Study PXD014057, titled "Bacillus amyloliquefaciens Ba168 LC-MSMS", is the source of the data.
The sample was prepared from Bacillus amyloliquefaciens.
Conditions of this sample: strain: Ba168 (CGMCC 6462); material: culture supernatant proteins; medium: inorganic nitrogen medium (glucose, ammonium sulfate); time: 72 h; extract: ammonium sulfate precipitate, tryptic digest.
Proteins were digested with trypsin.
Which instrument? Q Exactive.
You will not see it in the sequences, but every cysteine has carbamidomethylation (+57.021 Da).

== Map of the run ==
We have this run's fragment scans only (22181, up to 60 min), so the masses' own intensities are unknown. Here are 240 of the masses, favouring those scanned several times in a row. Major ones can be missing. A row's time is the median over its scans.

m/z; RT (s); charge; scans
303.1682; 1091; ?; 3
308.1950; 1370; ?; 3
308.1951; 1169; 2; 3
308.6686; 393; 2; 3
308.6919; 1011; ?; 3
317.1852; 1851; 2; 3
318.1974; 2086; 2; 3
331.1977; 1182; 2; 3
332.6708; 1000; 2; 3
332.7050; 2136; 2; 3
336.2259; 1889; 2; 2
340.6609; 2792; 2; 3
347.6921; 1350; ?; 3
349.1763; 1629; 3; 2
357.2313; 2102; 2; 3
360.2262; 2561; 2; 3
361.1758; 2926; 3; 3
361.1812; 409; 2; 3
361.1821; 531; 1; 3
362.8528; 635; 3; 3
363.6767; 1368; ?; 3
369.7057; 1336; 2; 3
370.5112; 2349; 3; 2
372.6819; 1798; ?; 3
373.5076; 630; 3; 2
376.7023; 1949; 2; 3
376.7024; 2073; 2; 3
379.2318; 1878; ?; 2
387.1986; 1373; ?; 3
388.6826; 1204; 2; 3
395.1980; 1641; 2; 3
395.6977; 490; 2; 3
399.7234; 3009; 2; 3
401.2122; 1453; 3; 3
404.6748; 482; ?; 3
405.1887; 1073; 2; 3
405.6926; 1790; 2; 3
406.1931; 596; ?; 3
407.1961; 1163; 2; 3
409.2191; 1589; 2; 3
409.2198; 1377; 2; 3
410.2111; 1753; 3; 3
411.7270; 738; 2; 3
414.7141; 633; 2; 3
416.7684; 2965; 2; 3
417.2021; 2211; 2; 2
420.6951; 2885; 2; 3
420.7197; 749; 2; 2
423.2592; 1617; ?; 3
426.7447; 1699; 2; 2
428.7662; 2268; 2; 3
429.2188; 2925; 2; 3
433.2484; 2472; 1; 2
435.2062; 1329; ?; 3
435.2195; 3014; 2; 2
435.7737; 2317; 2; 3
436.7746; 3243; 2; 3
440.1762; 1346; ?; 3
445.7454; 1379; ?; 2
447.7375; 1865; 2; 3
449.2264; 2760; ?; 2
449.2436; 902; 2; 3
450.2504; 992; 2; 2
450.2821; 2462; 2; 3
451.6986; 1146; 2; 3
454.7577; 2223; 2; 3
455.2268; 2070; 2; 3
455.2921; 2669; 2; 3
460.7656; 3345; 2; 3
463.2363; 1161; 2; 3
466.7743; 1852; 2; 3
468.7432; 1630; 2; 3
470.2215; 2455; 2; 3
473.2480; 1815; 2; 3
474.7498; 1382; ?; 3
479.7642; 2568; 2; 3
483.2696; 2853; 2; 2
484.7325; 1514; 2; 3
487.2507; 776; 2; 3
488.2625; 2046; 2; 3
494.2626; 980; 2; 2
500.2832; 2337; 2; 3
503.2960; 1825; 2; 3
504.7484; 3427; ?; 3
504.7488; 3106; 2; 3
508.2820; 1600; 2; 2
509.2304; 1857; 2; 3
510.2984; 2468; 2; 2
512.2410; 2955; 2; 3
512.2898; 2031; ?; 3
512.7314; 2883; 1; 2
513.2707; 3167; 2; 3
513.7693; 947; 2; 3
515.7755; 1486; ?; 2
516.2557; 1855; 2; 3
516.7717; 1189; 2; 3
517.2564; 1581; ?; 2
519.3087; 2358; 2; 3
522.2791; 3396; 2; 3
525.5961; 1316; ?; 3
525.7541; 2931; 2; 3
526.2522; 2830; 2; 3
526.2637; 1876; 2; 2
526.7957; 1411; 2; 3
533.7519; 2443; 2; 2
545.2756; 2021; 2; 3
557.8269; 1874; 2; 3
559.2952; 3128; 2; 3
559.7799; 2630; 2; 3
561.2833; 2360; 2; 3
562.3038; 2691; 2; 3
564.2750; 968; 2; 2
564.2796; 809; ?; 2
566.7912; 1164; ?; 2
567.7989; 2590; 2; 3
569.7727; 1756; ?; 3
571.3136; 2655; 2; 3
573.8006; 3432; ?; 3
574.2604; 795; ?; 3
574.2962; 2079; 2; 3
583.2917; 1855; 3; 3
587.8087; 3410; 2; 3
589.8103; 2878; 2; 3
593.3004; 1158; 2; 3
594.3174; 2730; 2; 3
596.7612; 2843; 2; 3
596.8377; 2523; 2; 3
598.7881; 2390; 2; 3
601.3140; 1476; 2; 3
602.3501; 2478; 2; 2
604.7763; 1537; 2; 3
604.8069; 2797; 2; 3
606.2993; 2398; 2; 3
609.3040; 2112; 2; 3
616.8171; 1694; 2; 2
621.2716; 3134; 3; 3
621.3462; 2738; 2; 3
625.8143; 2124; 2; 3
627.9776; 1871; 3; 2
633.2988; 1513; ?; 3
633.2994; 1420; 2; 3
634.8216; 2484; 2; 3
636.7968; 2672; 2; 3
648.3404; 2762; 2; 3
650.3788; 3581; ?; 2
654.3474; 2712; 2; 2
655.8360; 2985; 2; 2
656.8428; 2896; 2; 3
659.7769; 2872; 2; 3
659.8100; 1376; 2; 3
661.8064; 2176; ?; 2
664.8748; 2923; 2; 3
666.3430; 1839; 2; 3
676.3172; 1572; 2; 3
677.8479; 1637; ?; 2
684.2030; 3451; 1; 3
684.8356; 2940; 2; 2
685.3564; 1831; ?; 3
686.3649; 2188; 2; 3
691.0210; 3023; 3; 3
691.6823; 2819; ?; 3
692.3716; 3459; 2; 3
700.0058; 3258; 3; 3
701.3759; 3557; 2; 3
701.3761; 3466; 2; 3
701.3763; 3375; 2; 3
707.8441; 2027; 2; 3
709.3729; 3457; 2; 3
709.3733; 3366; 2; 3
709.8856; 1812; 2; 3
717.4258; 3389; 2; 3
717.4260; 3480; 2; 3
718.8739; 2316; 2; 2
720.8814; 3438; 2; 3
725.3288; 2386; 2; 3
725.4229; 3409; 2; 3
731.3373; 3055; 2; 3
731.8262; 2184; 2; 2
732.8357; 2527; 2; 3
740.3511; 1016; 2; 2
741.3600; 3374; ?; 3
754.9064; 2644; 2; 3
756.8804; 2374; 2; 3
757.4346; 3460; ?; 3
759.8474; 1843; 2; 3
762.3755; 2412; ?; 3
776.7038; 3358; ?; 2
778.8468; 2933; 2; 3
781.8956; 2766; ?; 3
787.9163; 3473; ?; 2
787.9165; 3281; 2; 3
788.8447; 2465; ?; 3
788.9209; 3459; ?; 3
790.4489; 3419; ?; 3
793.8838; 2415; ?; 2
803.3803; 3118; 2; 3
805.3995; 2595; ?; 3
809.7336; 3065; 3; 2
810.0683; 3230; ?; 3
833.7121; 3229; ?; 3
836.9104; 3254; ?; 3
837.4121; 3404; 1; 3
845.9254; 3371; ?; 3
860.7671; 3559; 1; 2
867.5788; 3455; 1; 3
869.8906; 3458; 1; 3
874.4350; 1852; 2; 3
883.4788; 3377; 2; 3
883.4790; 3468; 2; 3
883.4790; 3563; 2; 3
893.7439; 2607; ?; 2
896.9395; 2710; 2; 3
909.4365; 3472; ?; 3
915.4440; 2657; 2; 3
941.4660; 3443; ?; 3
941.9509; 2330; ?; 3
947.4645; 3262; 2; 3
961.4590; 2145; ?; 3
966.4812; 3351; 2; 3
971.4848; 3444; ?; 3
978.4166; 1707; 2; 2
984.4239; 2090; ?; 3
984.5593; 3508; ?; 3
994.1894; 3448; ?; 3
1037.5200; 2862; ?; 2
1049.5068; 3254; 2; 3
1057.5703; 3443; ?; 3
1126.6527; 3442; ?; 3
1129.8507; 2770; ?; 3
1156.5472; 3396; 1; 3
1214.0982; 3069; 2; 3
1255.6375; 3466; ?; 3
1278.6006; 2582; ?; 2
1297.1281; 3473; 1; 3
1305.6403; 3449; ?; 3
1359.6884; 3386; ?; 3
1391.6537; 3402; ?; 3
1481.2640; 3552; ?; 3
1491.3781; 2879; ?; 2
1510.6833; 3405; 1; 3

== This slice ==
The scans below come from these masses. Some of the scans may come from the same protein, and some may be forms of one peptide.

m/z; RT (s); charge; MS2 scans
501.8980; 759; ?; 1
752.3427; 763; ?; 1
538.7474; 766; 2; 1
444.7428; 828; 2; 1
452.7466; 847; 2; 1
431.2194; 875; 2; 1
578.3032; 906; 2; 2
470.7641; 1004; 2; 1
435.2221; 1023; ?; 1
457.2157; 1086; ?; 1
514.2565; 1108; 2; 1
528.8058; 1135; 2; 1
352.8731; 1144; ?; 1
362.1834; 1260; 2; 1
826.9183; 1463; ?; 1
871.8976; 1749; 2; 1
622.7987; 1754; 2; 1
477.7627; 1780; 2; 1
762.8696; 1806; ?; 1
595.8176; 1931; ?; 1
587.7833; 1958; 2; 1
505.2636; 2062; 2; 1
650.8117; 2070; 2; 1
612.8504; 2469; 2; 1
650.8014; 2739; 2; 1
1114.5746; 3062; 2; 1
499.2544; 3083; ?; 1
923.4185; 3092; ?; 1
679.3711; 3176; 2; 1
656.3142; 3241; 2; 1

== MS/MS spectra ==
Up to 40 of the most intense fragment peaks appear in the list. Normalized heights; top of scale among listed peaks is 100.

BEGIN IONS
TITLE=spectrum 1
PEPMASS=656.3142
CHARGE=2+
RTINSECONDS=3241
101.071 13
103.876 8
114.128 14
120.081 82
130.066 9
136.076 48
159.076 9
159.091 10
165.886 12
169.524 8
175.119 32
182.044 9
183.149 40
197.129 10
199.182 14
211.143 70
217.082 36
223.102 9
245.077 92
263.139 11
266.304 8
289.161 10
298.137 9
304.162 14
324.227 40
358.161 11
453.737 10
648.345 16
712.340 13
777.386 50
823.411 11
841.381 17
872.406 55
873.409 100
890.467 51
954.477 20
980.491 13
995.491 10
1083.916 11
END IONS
Fragment annotation:
- b2, 245.077
- y7-CH4SO, 890.467
- y6-CH4SO, 777.386
- Imm-Y, 136.076
- a2, 217.082
- y1, 175.119
- y7, 954.477
- y6, 841.381
- y5-CH4SO, 648.345
- y5, 712.340
- b3, 358.161
- y2, 289.161
Leading candidate: DEILEM[Oxidation]YLNR (very high, 99%)

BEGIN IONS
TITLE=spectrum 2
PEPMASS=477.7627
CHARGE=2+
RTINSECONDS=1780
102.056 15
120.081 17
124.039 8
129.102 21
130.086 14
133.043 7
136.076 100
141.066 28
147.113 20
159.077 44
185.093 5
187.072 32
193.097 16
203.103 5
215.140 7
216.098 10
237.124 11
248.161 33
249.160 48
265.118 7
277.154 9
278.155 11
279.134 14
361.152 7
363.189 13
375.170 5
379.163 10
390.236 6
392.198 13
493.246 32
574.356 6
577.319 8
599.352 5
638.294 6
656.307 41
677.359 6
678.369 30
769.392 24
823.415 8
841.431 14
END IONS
Fragment annotation:
- Imm-Y, 136.076
- a2, 249.160
- y2, 248.161
- y6, 678.369
- y1-H2O, 129.102
- y1, 147.113
- y7, 841.431
- y1-NH3, 130.086
- y3, 363.189
- internal YT-CO, 237.124
- b2, 277.154
- y5, 577.319
- y7-H2O, 823.415
- internal YT, 265.118
- internal TL, 215.140
- internal TT, 203.103
- internal TT-H2O, 185.093
Leading candidate: IYTTLDTK (very high, 99%)
Likely interfering peptide: GELYTNMK/2 at m/z 478.23, with b2 187.072, y2 278.155, y3 392.198, y4 493.246, y5 656.307, y6 769.392

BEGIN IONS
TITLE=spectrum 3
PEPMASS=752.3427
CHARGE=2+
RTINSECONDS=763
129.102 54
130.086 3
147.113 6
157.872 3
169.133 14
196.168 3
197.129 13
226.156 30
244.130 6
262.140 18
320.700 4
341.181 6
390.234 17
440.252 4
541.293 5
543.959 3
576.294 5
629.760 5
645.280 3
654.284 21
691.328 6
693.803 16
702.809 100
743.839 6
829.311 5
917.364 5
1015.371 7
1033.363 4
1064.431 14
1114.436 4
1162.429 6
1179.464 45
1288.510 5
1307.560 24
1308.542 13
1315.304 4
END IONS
Fragment annotation:
- y12++, 702.809
- y1-H2O, 129.102
- y10, 1179.464
- internal PK, 226.156
- y11, 1307.560
- y11++, 654.284
- y2, 262.140
- y3, 390.234
- y12-H2O++, 693.803
- a2, 169.133
- y9, 1064.431
- b2, 197.129
- y6, 691.328
- y1, 147.113
- internal PKD, 341.181
- y10-NH3, 1162.429
- y2-H2O, 244.130
- y5, 576.294
- b4, 440.252
- y1-NH3, 130.086
- y11-H2O++, 645.280
Leading candidate: VPKDEEDDADKDK (very high, 99%)

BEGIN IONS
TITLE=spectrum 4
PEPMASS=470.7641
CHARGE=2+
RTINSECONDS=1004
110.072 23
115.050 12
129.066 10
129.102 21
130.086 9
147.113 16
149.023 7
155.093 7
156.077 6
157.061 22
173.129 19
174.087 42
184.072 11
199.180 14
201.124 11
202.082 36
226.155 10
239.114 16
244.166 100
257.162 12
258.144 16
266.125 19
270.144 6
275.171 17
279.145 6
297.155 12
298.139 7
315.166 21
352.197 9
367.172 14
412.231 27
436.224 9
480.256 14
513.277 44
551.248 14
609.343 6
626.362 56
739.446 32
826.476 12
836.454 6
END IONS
Fragment annotation:
- y5, 626.362
- y4, 513.277
- a2, 174.087
- b2, 202.082
- y6, 739.446
- y3, 412.231
- Imm-H, 110.072
- b3, 315.166
- y1-H2O, 129.102
- internal SL-CO, 173.129
- internal HQ, 266.125
- y2, 275.171
- y1, 147.113
- internal TH, 239.114
- y2-NH3, 258.144
- internal THQ, 367.172
- internal LTHQ, 480.256
- b3-H2O, 297.155
- y2-H2O, 257.162
- y7, 826.476
- internal SL, 201.124
- b2-H2O, 184.072
- y1-NH3, 130.086
- internal LTH, 352.197
- b3-NH3, 298.139
Leading candidate: NSLLTHQK (very high, 99%)

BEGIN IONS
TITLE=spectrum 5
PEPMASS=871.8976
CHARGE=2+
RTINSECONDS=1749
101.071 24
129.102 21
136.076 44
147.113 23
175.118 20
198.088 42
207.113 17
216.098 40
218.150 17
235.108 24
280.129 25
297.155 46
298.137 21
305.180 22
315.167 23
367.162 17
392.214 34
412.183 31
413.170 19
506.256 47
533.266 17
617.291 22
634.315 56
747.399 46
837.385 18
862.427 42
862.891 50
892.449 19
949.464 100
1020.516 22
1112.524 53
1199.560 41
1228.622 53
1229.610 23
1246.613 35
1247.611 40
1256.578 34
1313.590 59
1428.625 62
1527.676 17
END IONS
Fragment annotation:
- y9, 949.464
- y14, 1428.625
- y13, 1313.590
- y6, 634.315
- y10, 1112.524
- precursor-H2O++, 862.891
- y5, 506.256
- y7, 747.399
- b3-H2O, 297.155
- Imm-Y, 136.076
- y8, 862.427
- b2-H2O, 198.088
- y11, 1199.560
- b2, 216.098
- y4, 392.214
- y12, 1256.578
- b4-H2O, 412.183
- a1, 101.071
- y1, 147.113
- b3, 315.167
- y3, 305.180
- y6-NH3, 617.291
- b3-NH3, 298.137
- y1-H2O, 129.102
- b4-NH3, 413.170
- y2, 218.150
Leading candidate: QSVDGGSYSDIQNSSAK (very high, 99%)

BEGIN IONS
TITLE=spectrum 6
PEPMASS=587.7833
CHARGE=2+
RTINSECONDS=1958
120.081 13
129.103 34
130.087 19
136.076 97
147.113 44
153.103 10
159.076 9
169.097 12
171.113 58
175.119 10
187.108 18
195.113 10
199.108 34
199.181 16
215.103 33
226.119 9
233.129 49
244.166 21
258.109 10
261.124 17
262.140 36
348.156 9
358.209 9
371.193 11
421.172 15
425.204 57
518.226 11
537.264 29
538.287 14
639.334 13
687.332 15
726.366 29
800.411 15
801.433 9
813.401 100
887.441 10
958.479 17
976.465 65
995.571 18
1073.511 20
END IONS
Fragment annotation:
- y7, 813.401
- Imm-Y, 136.076
- y8, 976.465
- a2, 171.113
- y3, 425.204
- internal PY-CO, 233.129
- y1, 147.113
- y2, 262.140
- y1-H2O, 129.103
- b2, 199.108
- y9++, 537.264
- y6, 726.366
- y9, 1073.511
- y1-NH3, 130.087
- internal PY, 261.124
- y4, 538.287
- y5, 639.334
- b5-H2O, 518.226
- internal PYS, 348.156
Leading candidate: TPYSSTIYDK (very high, 99%)
Likely interfering peptide: VDASIDDVNPK/2 at m/z 586.79, with b2 215.103, y2 244.166, y3 358.209, y6 687.332, y7 800.411, y9 958.479

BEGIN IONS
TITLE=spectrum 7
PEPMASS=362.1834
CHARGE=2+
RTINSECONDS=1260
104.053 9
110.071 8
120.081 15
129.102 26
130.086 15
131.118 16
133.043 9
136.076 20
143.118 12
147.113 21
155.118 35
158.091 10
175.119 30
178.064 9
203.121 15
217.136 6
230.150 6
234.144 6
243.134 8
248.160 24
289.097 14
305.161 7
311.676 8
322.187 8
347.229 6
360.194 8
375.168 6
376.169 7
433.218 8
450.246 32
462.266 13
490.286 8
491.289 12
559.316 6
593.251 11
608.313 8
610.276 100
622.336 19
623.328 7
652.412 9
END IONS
Fragment annotation: no assignments
Leading candidate: no confident match

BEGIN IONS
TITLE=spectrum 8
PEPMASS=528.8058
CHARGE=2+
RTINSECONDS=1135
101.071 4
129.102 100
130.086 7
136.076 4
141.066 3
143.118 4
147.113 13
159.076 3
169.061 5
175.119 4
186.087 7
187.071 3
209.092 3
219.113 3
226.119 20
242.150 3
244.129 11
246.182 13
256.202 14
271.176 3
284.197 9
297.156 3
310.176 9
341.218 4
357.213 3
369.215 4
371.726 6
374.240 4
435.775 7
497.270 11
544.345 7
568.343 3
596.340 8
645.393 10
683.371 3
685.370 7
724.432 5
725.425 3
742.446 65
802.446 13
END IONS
Fragment annotation:
- y1-H2O, 129.102
- y7, 742.446
- y1, 147.113
- y2, 246.182
- internal PTGLQ, 497.270
- y6, 645.393
- internal PTGLQV, 596.340
- y8++, 435.775
- y1-NH3, 130.086
- y5, 544.345
- y7++, 371.726
- y7-H2O, 724.432
- b2-H2O, 169.061
- internal PTGL, 369.215
- y3, 374.240
- internal LQV, 341.218
- Imm-Q, 101.071
- y3-NH3, 357.213
- b3-H2O, 297.156
- y7-NH3, 725.425
- a2, 159.076
- b7, 683.371
- b2, 187.071
Leading candidate: ADKPTGLQVK (very high, 99%)

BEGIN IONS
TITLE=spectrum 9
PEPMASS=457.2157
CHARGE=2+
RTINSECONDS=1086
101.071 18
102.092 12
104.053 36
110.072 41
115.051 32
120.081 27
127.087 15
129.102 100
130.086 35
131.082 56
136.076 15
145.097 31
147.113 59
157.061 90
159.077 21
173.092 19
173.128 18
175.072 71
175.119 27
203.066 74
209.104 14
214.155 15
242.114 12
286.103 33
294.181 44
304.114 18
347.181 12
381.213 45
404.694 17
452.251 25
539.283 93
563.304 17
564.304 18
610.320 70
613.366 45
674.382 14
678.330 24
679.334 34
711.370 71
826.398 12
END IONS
Fragment annotation:
- y1-H2O, 129.102
- y5, 539.283
- b2, 203.066
- a2, 175.072
- y7, 711.370
- y6, 610.320
- y1, 147.113
- internal AS-CO, 131.082
- y3, 381.213
- y2, 294.181
- y1-NH3, 130.086
- b3-H2O, 286.103
- internal TA-CO, 145.097
- Imm-F, 120.081
- y4, 452.251
- internal AS, 159.077
- internal TA, 173.092
- b3, 304.114
- y8-H2O++, 404.694
- y7-H2O++, 347.181
- y8, 826.398
Leading candidate: SDTASASFK (very high, 99%)

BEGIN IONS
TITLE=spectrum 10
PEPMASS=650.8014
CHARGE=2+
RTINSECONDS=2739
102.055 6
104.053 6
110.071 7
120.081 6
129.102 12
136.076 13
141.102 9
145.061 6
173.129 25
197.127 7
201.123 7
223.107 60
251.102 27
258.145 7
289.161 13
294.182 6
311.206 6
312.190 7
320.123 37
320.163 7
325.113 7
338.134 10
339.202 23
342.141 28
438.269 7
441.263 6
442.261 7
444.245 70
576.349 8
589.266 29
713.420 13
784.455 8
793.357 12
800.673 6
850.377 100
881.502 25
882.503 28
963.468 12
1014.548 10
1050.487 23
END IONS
Fragment annotation:
- y8, 850.377
- a2, 223.107
- b3-H2O, 320.123
- y5, 589.266
- b2, 251.102
- internal SI-CO, 173.129
- y10, 1050.487
- y2, 289.161
- Imm-Y, 136.076
- y9, 963.468
- y7, 793.357
- b3, 338.134
- internal SIG, 258.145
- internal SI, 201.123
- Imm-F, 120.081
Leading candidate: SYSIGGFGQDNR (very high, 99%)

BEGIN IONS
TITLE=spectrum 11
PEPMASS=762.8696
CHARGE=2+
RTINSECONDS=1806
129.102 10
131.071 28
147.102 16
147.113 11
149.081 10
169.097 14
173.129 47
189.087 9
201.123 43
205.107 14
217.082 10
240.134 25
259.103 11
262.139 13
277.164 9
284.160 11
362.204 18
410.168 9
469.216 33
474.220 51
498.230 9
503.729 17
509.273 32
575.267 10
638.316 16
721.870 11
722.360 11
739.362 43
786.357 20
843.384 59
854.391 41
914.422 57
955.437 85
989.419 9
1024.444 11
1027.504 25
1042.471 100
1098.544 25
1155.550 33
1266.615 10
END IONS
Fragment annotation:
- y8, 843.384
- y9, 914.422
- y4, 474.220
- b9, 739.362
- y11, 1098.544
- internal PAA, 240.134
- y10, 1027.504
- y7, 786.357
- y2, 262.139
- y1, 147.113
- b3, 259.103
- y13, 1266.615
- y1-H2O, 129.102
- y5, 575.267
- b5-NH3, 410.168
- b6, 498.230
Leading candidate: GSNPAALAGPNTPDDK (very high, 99%)

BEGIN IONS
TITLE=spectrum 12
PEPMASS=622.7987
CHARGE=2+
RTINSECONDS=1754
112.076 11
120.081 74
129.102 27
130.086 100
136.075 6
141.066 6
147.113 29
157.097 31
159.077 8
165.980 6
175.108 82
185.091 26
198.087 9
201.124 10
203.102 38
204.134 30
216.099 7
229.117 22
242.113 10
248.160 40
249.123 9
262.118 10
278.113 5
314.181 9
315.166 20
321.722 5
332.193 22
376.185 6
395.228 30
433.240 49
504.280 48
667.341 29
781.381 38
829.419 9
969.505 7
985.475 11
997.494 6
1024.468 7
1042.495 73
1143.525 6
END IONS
Fragment annotation:
- y1-NH3, 130.086
- a2, 175.108
- Imm-F, 120.081
- y10, 1042.495
- y4, 433.240
- y5, 504.280
- y7, 781.381
- b2, 203.102
- y2, 204.134
- y1, 147.113
- y6, 667.341
- y1-H2O, 129.102
- b2-H2O, 185.091
- y3, 332.193
- y3-NH3, 315.166
- y9, 985.475
- internal FN, 262.118
- b3-H2O, 242.113
- internal TGG-H2O, 198.087
- y3-H2O, 314.181
- internal TG, 159.077
- internal TGG, 216.099
- internal TG-H2O, 141.066
- Imm-Y, 136.075
- internal NY, 278.113
Leading candidate: TTGGFNYATQGK (very high, 99%)

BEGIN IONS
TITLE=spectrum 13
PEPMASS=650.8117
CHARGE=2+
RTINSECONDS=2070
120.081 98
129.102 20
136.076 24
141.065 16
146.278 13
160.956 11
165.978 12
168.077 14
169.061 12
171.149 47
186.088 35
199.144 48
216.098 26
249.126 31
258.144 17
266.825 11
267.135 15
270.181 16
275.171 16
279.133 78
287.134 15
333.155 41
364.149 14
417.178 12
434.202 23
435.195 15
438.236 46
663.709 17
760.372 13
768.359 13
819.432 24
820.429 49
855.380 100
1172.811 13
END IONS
Fragment annotation:
- y7, 855.380
- Imm-F, 120.081
- y3, 438.236
- b3, 333.155
- b2, 186.088
- Imm-Y, 136.076
- y1-H2O, 129.102
- y2-NH3, 258.144
- y2, 275.171
- b2-H2O, 168.077
- y6, 768.359
- b2-NH3, 169.061
Leading candidate: QGFISNSEYQK (very high, 99%)

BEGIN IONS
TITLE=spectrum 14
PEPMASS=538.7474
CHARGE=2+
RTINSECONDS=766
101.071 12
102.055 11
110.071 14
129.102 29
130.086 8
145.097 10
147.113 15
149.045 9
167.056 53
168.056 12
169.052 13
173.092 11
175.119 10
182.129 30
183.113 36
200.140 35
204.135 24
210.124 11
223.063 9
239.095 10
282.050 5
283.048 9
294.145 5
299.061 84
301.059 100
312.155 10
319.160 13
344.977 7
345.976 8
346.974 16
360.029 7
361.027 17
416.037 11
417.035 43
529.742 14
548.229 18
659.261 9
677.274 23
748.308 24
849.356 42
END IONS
Fragment annotation:
- y8, 849.356
- a2, 200.140
- y1-H2O, 129.102
- y2, 204.135
- y7, 748.308
- y6, 677.274
- y5, 548.229
- y1, 147.113
- precursor-H2O++, 529.742
- y3, 319.160
- a1, 101.071
- Imm-E, 102.055
- b2-H2O, 210.124
- b3-NH3, 312.155
- y6-H2O, 659.261
- y1-NH3, 130.086
Leading candidate: QVTAENDDGK (very high, 99%)

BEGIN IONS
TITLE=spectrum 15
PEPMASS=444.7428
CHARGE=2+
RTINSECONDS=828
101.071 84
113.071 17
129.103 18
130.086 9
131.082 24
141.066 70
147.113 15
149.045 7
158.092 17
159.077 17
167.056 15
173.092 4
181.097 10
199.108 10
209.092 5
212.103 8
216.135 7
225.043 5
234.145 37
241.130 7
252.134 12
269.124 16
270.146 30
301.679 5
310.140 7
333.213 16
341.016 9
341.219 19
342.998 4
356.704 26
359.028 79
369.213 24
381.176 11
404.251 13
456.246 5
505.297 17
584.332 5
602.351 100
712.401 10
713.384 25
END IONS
Fragment annotation:
- y6, 602.351
- Imm-Q, 101.071
- b2-H2O, 141.066
- y2, 234.145
- internal PTA, 270.146
- y7-H2O++, 356.704
- y7-NH3, 713.384
- internal PTAV, 369.213
- a2, 131.082
- y1-H2O, 129.103
- b2, 159.077
- y5, 505.297
- y3, 333.213
- b3-H2O, 269.124
- y1, 147.113
- y4, 404.251
- internal PTA-H2O, 252.134
- internal PT, 199.108
- internal PT-H2O, 181.097
- y7-H2O, 712.401
- y1-NH3, 130.086
- y2-H2O, 216.135
- internal PTAVS, 456.246
- y6++, 301.679
- internal TA, 173.092
Leading candidate: GTQPTAVSK (very high, 99%)

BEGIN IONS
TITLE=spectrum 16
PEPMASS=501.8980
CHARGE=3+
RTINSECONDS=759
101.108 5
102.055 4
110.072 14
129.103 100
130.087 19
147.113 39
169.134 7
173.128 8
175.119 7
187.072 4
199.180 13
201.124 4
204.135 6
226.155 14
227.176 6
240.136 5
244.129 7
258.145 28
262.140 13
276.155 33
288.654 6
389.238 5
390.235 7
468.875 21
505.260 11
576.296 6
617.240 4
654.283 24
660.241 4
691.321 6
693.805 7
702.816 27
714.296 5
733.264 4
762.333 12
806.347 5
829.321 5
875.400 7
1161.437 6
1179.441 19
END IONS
The same neutral mass as scan 3, in a different charge state and at about the same time. Recurring here: that scan's y1, y2, y3, y5, y6, y10, y11++ and y12++.
Fragment annotation:
- y1-H2O, 129.103
- y1, 147.113
- y12++, 702.816
- y11++, 654.283
- y12+++, 468.875
- y1-NH3, 130.087
- y10, 1179.441
- y2, 262.140
- y4, 505.260
- y3, 390.235
- y12-H2O++, 693.805
- y2-H2O, 244.129
- a2, 169.134
- y6, 691.321
- y5++, 288.654
- y5, 576.296
- y10-H2O, 1161.437
- y7, 806.347
- Imm-K, 101.108
- internal PKDEED, 714.296
- Imm-E, 102.055
Leading candidate: VPKDEEDDADKDK (very high, 99%)

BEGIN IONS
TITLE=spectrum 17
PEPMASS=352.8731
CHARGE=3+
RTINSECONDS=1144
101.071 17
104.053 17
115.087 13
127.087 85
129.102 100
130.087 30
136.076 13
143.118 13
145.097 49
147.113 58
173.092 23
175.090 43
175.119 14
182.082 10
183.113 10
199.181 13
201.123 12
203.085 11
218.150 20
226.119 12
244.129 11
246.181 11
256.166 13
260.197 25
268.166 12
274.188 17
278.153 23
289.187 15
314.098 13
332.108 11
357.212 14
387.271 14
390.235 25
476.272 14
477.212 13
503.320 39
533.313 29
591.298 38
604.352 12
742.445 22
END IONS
The same neutral mass as scan 8, in a different charge state and at about the same time. Shared peaks include that scan's y1, y2 and y7.
Fragment annotation:
- y1-H2O, 129.102
- y1, 147.113
- y1-NH3, 130.087
- y7, 742.445
- Imm-Q, 101.071
- y3-NH3, 357.212
- y2, 246.181
Leading candidate: ADKPTGLQVK (high, 90%)

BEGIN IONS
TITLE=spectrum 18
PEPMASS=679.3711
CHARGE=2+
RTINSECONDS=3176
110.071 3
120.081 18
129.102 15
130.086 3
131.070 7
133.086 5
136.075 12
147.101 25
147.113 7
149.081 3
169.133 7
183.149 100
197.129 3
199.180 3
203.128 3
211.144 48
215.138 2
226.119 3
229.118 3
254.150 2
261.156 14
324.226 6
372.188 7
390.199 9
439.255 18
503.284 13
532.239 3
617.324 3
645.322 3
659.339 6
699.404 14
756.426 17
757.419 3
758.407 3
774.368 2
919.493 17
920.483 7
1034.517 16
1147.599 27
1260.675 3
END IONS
Fragment annotation:
- a2, 183.149
- b2, 211.144
- y10, 1147.599
- b4, 439.255
- y7, 756.426
- y8, 919.493
- y9, 1034.517
- y1-H2O, 129.102
- y2, 261.156
- y6, 699.404
- y4, 503.284
- Imm-Y, 136.075
- y3, 390.199
- y1, 147.113
- y3-H2O, 372.188
- internal PV-CO, 169.133
- b3, 324.226
- b6, 659.339
- internal PV, 197.129
- y1-NH3, 130.086
- internal LD, 229.118
- y11, 1260.675
- internal GPV, 254.150
Leading candidate: PILDYGPVIENK (very high, 99%)

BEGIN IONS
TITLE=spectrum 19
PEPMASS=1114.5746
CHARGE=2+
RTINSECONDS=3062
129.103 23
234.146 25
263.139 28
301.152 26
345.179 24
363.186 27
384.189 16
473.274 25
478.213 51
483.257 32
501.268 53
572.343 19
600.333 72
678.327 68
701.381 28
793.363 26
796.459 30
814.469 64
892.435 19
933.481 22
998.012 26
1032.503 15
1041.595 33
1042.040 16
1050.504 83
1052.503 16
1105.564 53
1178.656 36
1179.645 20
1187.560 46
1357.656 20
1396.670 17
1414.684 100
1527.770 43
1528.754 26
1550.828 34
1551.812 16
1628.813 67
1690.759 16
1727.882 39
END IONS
Fragment annotation:
- y14, 1414.684
- y10, 1050.504
- b6, 600.333
- y6, 678.327
- y16, 1628.813
- b8, 814.469
- b5, 501.268
- precursor-H2O++, 1105.564
- y4, 478.213
- y11, 1187.560
- y15, 1527.770
- y17, 1727.882
- b12, 1178.656
- b16, 1550.828
- b11, 1041.595
- b5-H2O, 483.257
- b8-H2O, 796.459
- b7, 701.381
- y3, 363.186
- b3, 301.152
- b20++, 998.012
- y7, 793.363
- y2, 234.146
- a5, 473.274
- y3-H2O, 345.179
- y1-H2O, 129.103
- b19++, 933.481
- y13, 1357.656
- y8, 892.435
- a6, 572.343
- y14-H2O, 1396.670
- b4-H2O, 384.189
- y10-H2O, 1032.503
Leading candidate: KGDTVVTIGGLHGTVDSIDESK (very high, 99%)

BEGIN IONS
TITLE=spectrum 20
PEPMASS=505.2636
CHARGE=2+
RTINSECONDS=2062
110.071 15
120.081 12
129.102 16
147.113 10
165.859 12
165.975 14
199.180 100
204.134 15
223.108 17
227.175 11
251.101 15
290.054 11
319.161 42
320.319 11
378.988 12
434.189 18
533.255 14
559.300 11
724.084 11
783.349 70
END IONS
Fragment annotation:
- a2, 199.180
- y7, 783.349
- y3, 319.161
- y4, 434.189
- internal SY-CO, 223.108
- y1-H2O, 129.102
- y2, 204.134
- internal SY, 251.101
- y5, 533.255
- b2, 227.175
- y1, 147.113
Leading candidate: LISYVDDGK (very high, 99%)

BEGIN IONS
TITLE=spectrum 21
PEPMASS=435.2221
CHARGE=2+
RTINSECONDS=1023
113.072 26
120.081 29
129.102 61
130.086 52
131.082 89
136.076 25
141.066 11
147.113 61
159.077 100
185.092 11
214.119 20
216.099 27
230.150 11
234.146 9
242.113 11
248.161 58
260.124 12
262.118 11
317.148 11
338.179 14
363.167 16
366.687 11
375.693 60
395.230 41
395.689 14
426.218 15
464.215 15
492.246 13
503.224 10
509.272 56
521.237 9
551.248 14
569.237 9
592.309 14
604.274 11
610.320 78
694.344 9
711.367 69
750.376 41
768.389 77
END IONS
Fragment annotation:
- b2, 159.077
- a2, 131.082
- y5, 610.320
- y7, 768.389
- y6, 711.367
- y1, 147.113
- y1-H2O, 129.102
- y7-H2O++, 375.693
- y2, 248.161
- y4, 509.272
- y1-NH3, 130.086
- y3, 395.230
- y7-H2O, 750.376
- Imm-F, 120.081
- internal TN, 216.099
- internal TNF, 363.167
- precursor-H2O++, 426.218
- internal TTNF, 464.215
- y5-H2O, 592.309
- y4-NH3, 492.246
- b3, 260.124
- b3-H2O, 242.113
- internal NF, 262.118
- y2-H2O, 230.150
- b6-H2O, 604.274
- internal TTN, 317.148
- b2-H2O, 141.066
- y6-NH3, 694.344
Leading candidate: TGTTNFTK (very high, 99%)

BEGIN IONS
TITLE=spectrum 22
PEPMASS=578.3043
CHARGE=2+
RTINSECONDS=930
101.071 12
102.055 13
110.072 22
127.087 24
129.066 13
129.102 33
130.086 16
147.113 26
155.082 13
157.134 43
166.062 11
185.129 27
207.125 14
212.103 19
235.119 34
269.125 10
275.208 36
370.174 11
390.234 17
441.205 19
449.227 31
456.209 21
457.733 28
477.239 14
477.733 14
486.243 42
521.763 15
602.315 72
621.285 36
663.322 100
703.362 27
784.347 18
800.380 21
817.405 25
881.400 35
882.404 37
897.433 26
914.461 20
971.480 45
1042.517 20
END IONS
Fragment annotation:
- y5, 602.315
- y9, 971.480
- a2, 157.134
- y9++, 486.243
- b9 M+1, 882.404
- y2, 275.208
- b9, 881.400
- y1-H2O, 129.102
- y8++, 457.733
- y6, 703.362
- b2, 185.129
- y1, 147.113
- y8-NH3, 897.433
- y7, 817.405
- internal GP-CO, 127.087
- y7-NH3, 800.380
- internal PDDK, 456.209
- y8, 914.461
- y10, 1042.517
- internal PN, 212.103
- y3, 390.234
- y1-NH3, 130.086
- y10++, 521.763
- y9-H2O++, 477.239
- y9-NH3++, 477.733
- internal AG, 129.066
- internal GP, 155.082
- internal AG-CO, 101.071
- internal GPNT, 370.174
- internal GPN, 269.125
Leading candidate: LAGPNTPDDKK (very high, 99%)

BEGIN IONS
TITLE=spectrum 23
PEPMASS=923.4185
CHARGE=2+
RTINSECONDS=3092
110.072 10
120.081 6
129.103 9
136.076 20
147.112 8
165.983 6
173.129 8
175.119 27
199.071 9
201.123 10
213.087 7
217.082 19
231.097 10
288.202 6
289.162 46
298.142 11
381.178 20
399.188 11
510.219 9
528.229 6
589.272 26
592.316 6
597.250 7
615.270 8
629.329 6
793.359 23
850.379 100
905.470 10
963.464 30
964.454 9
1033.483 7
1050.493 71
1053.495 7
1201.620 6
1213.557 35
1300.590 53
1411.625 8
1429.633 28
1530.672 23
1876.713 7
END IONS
Compared with scan 10, this peptide measures about 545.23 Da heavier. Recurring here: scan 10's y2, y5, y7, y8, y9 and y10.
Fragment annotation:
- y8, 850.379
- y10, 1050.493
- y12, 1300.590
- y2, 289.162
- y11, 1213.557
- y9, 963.464
- y13, 1429.633
- y1, 175.119
- y5, 589.272
- y7, 793.359
- y14, 1530.672
- Imm-Y, 136.076
- b2, 217.082
- b4-H2O, 399.188
- b3-H2O, 298.142
- internal VT, 201.123
- internal TE, 231.097
- b2-H2O, 199.071
- y13-H2O, 1411.625
- internal VT-CO, 173.129
- internal TE-H2O, 213.087
- Imm-F, 120.081
- b5-H2O, 528.229
Leading candidate: ESVTESYSIGGFGQDNR (very high, 99%)

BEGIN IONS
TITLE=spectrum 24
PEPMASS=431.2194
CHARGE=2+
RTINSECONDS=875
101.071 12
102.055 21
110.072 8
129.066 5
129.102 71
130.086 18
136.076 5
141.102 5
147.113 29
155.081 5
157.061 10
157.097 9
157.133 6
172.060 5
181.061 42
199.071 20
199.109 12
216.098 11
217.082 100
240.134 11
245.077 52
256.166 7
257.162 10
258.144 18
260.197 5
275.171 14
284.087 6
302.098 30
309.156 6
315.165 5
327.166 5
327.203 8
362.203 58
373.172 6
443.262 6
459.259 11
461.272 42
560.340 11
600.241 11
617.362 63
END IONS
Fragment annotation:
- a2, 217.082
- y1-H2O, 129.102
- y6, 617.362
- y3, 362.203
- b2, 245.077
- y4, 461.272
- b3, 302.098
- y1, 147.113
- Imm-E, 102.055
- y2-NH3, 258.144
- y1-NH3, 130.086
- y2, 275.171
- Imm-Q, 101.071
- internal SQ, 216.098
- y5, 560.340
- y2-H2O, 257.162
- internal GV, 157.097
- internal GVV, 256.166
- b3-H2O, 284.087
- y4-H2O, 443.262
- internal VSQ, 315.165
Leading candidate: DEGVVSQK (very high, 99%)

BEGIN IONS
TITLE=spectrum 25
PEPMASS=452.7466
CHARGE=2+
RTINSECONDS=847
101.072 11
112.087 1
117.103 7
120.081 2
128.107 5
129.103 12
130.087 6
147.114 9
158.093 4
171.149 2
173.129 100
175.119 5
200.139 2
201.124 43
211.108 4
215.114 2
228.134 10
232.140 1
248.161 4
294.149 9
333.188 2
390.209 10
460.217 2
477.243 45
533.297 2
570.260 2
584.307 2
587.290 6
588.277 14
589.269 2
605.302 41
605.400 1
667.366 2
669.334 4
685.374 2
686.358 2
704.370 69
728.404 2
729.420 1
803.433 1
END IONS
Fragment annotation:
- a2, 173.129
- y7, 704.370
- y5, 477.243
- b2, 201.124
- y6, 605.302
- y6-NH3, 588.277
- Imm-Q, 101.072
- y4, 390.209
- internal VQ, 228.134
- y6-H2O++, 294.149
- y6-H2O, 587.290
- y1, 175.119
- y1-NH3, 158.093
- internal VQ-CO, 200.139
- y5-NH3, 460.217
- y2-NH3, 215.114
- y7-H2O, 686.358
- y3, 333.188
- y8, 803.433
- y2, 232.140
- Imm-R-NH3, 112.087
Leading candidate: TVVQSGTGR (very high, 99%)

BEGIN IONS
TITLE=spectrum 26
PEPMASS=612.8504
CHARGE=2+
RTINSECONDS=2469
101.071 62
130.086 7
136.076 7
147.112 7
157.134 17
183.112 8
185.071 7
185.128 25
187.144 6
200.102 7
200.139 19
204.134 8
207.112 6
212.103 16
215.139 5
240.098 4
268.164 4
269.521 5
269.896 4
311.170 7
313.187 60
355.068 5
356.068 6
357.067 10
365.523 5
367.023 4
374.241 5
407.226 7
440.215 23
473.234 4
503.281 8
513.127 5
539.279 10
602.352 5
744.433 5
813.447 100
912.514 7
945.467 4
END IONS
Fragment annotation:
- y8, 813.447
- Imm-Q, 101.071
- b3, 313.187
- b2, 185.128
- internal PNVE, 440.215
- a2, 157.134
- internal PN, 212.103
- internal PNVEV, 539.279
- y5, 503.281
- y2, 204.134
- y9, 912.514
- y1, 147.112
- internal VPN, 311.170
- y1-NH3, 130.086
- internal AQ, 200.102
- y8++, 407.226
- y4, 374.241
- y6, 602.352
Leading candidate: LAQVPNVEVAGK (very high, 99%)

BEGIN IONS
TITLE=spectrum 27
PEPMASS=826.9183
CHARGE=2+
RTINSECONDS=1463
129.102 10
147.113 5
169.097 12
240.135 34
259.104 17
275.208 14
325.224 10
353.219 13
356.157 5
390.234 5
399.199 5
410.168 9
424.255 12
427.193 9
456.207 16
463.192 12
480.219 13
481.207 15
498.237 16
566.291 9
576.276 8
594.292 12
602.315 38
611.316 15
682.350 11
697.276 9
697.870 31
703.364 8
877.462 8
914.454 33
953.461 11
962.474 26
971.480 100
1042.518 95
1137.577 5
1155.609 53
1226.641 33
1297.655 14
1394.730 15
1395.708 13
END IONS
Compared with scan 11, this peptide measures about 128.10 Da heavier. Recurring here: that scan's b3, b6 and y1. Moved by the same mass: that scan's y2 to 390.234 (y3 here), y4 to 602.315 (y5 here), y5 to 703.364 (y6 here), y7 to 914.454 (y8 here), y8 to 971.480 (y9 here).
Fragment annotation:
- y9, 971.480
- y10, 1042.518
- y11, 1155.609
- y5, 602.315
- internal PAA, 240.135
- y12, 1226.641
- y8, 914.454
- y14++, 697.870
- b3, 259.104
- b6, 498.237
- internal PDDK, 456.207
- b7, 611.316
- y14, 1394.730
- b6-NH3, 481.207
- y2, 275.208
- internal PAAL, 353.219
- b6-H2O, 480.219
- internal PAALA, 424.255
- internal PA, 169.097
- b7-NH3, 594.292
- y9-H2O, 953.461
- b8, 682.350
- y1-H2O, 129.102
- b5, 427.193
- b5-NH3, 410.168
- y6, 703.364
- y3, 390.234
- a5, 399.199
- b4, 356.157
- y1, 147.113
Leading candidate: GSNPAALAGPNTPDDKK (very high, 99%)

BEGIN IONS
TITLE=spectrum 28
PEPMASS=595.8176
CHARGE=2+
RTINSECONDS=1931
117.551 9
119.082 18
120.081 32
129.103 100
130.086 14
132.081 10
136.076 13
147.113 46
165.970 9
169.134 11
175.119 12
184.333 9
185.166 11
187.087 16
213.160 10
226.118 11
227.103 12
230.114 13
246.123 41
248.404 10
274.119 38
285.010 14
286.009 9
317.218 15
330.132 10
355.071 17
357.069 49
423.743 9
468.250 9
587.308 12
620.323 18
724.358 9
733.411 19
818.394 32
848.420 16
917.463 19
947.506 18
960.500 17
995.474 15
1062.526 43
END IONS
Fragment annotation:
- y1-H2O, 129.103
- y1, 147.113
- y10, 1062.526
- y7, 733.411
- y9, 947.506
- y6, 620.323
- y8, 848.420
- y3, 317.218
- y1-NH3, 130.086
- precursor-NH3++, 587.308
- b2-NH3, 227.103
- b2-H2O, 226.118
Leading candidate: KDVDISTDGLK (very high, 99%)

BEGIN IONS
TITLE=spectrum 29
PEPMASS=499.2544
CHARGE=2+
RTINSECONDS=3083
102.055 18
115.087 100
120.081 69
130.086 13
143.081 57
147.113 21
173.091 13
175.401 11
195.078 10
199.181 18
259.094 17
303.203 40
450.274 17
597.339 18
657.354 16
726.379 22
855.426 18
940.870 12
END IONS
Fragment annotation:
- a2, 115.087
- Imm-F, 120.081
- b2, 143.081
- y3, 303.203
- y6, 726.379
- y1, 147.113
- Imm-E, 102.055
- y5, 597.339
- y7, 855.426
- y4, 450.274
- internal EE, 259.094
- y1-NH3, 130.086
Leading candidate: AAEEFFGVK (very high, 99%)

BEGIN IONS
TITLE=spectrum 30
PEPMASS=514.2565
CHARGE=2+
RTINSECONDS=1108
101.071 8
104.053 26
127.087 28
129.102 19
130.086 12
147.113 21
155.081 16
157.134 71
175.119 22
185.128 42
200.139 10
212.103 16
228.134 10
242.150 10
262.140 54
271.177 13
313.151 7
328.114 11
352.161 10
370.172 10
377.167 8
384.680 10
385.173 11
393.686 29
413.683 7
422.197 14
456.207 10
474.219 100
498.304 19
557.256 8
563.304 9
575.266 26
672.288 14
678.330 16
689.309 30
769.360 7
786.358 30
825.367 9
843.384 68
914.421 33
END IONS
Compared with scan 22, this peptide measures about 128.10 Da lighter. Recurring here: scan 22's b2 and y1. Moved by the same mass: that scan's y3 to 262.140 (y2 here), y5 to 474.219 (y4 here), y6 to 575.266 (y5 here), y7 to 689.309 (y6 here), y8 to 786.358 (y7 here).
Fragment annotation:
- y4, 474.219
- a2, 157.134
- y8, 843.384
- y2, 262.140
- b2, 185.128
- y9, 914.421
- y6, 689.309
- y7, 786.358
- y7++, 393.686
- internal GP-CO, 127.087
- y5, 575.266
- y1, 147.113
- y1-H2O, 129.102
- internal GP, 155.081
- internal PN, 212.103
- y8++, 422.197
- y6-NH3, 672.288
- y1-NH3, 130.086
- y7-NH3++, 385.173
- internal PDD, 328.114
- y4-H2O, 456.207
- y7-H2O++, 384.680
- internal GPNT, 370.172
- b3, 242.150
- y8-H2O, 825.367
- y3, 377.167
- y5-H2O, 557.256
- y8-NH3++, 413.683
- internal PNT, 313.151
Leading candidate: LAGPNTPDDK (very high, 99%)

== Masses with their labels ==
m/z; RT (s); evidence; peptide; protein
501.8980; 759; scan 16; VPKDEEDDADKDK; PBP1A family penicillin-binding protein (A0AAP3YC01)
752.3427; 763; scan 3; VPKDEEDDADKDK; PBP1A family penicillin-binding protein (A0AAP3YC01)
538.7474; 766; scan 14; QVTAENDDGK; PBP1A family penicillin-binding protein (A0AAP3YC01)
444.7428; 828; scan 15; GTQPTAVSK; PBP1A family penicillin-binding protein (A0AAP3YC01)
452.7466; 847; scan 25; TVVQSGTGR; PBP1A family penicillin-binding protein (A0AAP3YC01)
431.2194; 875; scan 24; DEGVVSQK; PBP1A family penicillin-binding protein (A0AAP3YC01)
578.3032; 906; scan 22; LAGPNTPDDKK; PBP1A family penicillin-binding protein (A0AAP3YC01)
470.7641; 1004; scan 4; NSLLTHQK; PBP1A family penicillin-binding protein (A0AAP3YC01)
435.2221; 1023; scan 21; TGTTNFTK; PBP1A family penicillin-binding protein (A0AAP3YC01)
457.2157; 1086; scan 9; SDTASASFK; PBP1A family penicillin-binding protein (A0AAP3YC01)
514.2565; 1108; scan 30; LAGPNTPDDK; PBP1A family penicillin-binding protein (A0AAP3YC01)
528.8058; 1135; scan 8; ADKPTGLQVK; PBP1A family penicillin-binding protein (A0AAP3YC01)
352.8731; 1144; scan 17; ADKPTGLQVK; PBP1A family penicillin-binding protein (A0AAP3YC01)
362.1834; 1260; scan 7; unassigned; -
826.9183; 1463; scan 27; GSNPAALAGPNTPDDKK; PBP1A family penicillin-binding protein (A0AAP3YC01)
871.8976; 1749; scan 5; QSVDGGSYSDIQNSSAK; PBP1A family penicillin-binding protein (A0AAP3YC01)
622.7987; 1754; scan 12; TTGGFNYATQGK; PBP1A family penicillin-binding protein (A0AAP3YC01)
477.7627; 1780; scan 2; IYTTLDTK; PBP1A family penicillin-binding protein (A0AAP3YC01)
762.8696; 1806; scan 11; GSNPAALAGPNTPDDK; PBP1A family penicillin-binding protein (A0AAP3YC01)
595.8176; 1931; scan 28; KDVDISTDGLK; PBP1A family penicillin-binding protein (A0AAP3YC01)
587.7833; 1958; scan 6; TPYSSTIYDK; PBP1A family penicillin-binding protein (A0AAP3YC01)
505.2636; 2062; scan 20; LISYVDDGK; PBP1A family penicillin-binding protein (A0AAP3YC01)
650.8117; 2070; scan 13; QGFISNSEYQK; PBP1A family penicillin-binding protein (A0AAP3YC01)
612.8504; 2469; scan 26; LAQVPNVEVAGK; PBP1A family penicillin-binding protein (A0AAP3YC01)
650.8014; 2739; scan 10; SYSIGGFGQDNR; PBP1A family penicillin-binding protein (A0AAP3YC01)
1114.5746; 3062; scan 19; KGDTVVTIGGLHGTVDSIDESK; yajC
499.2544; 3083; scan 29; AAEEFFGVK; PBP1A family penicillin-binding protein (A0AAP3YC01)
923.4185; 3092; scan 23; ESVTESYSIGGFGQDNR; PBP1A family penicillin-binding protein (A0AAP3YC01)
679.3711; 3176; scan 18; PILDYGPVIENK; PBP1A family penicillin-binding protein (A0AAP3YC01)
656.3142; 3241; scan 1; DEILEM[Oxidation]YLNR; PBP1A family penicillin-binding protein (A0AAP3YC01)

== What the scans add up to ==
- Scans 1, 2, 3, 4, 5, 6, 8, 9, 10, 11, 12, 13, 14, 15, 16, 17, 18, 20, 21, 22, 23, 24, 25, 26, 27, 28, 29 and 30: 26 peptides of PBP1A family penicillin-binding protein (PV946_01115, A0AAP3YC01). These scans cover residues 76-85, 160-167, 189-198, 211-219, 265-275, 283-290, 317-335, 379-390, 399-410, 482-498, 559-587, 646-654, 671-687, 695-703, 710-719, 743-759 and 775-806 of its 927 residues.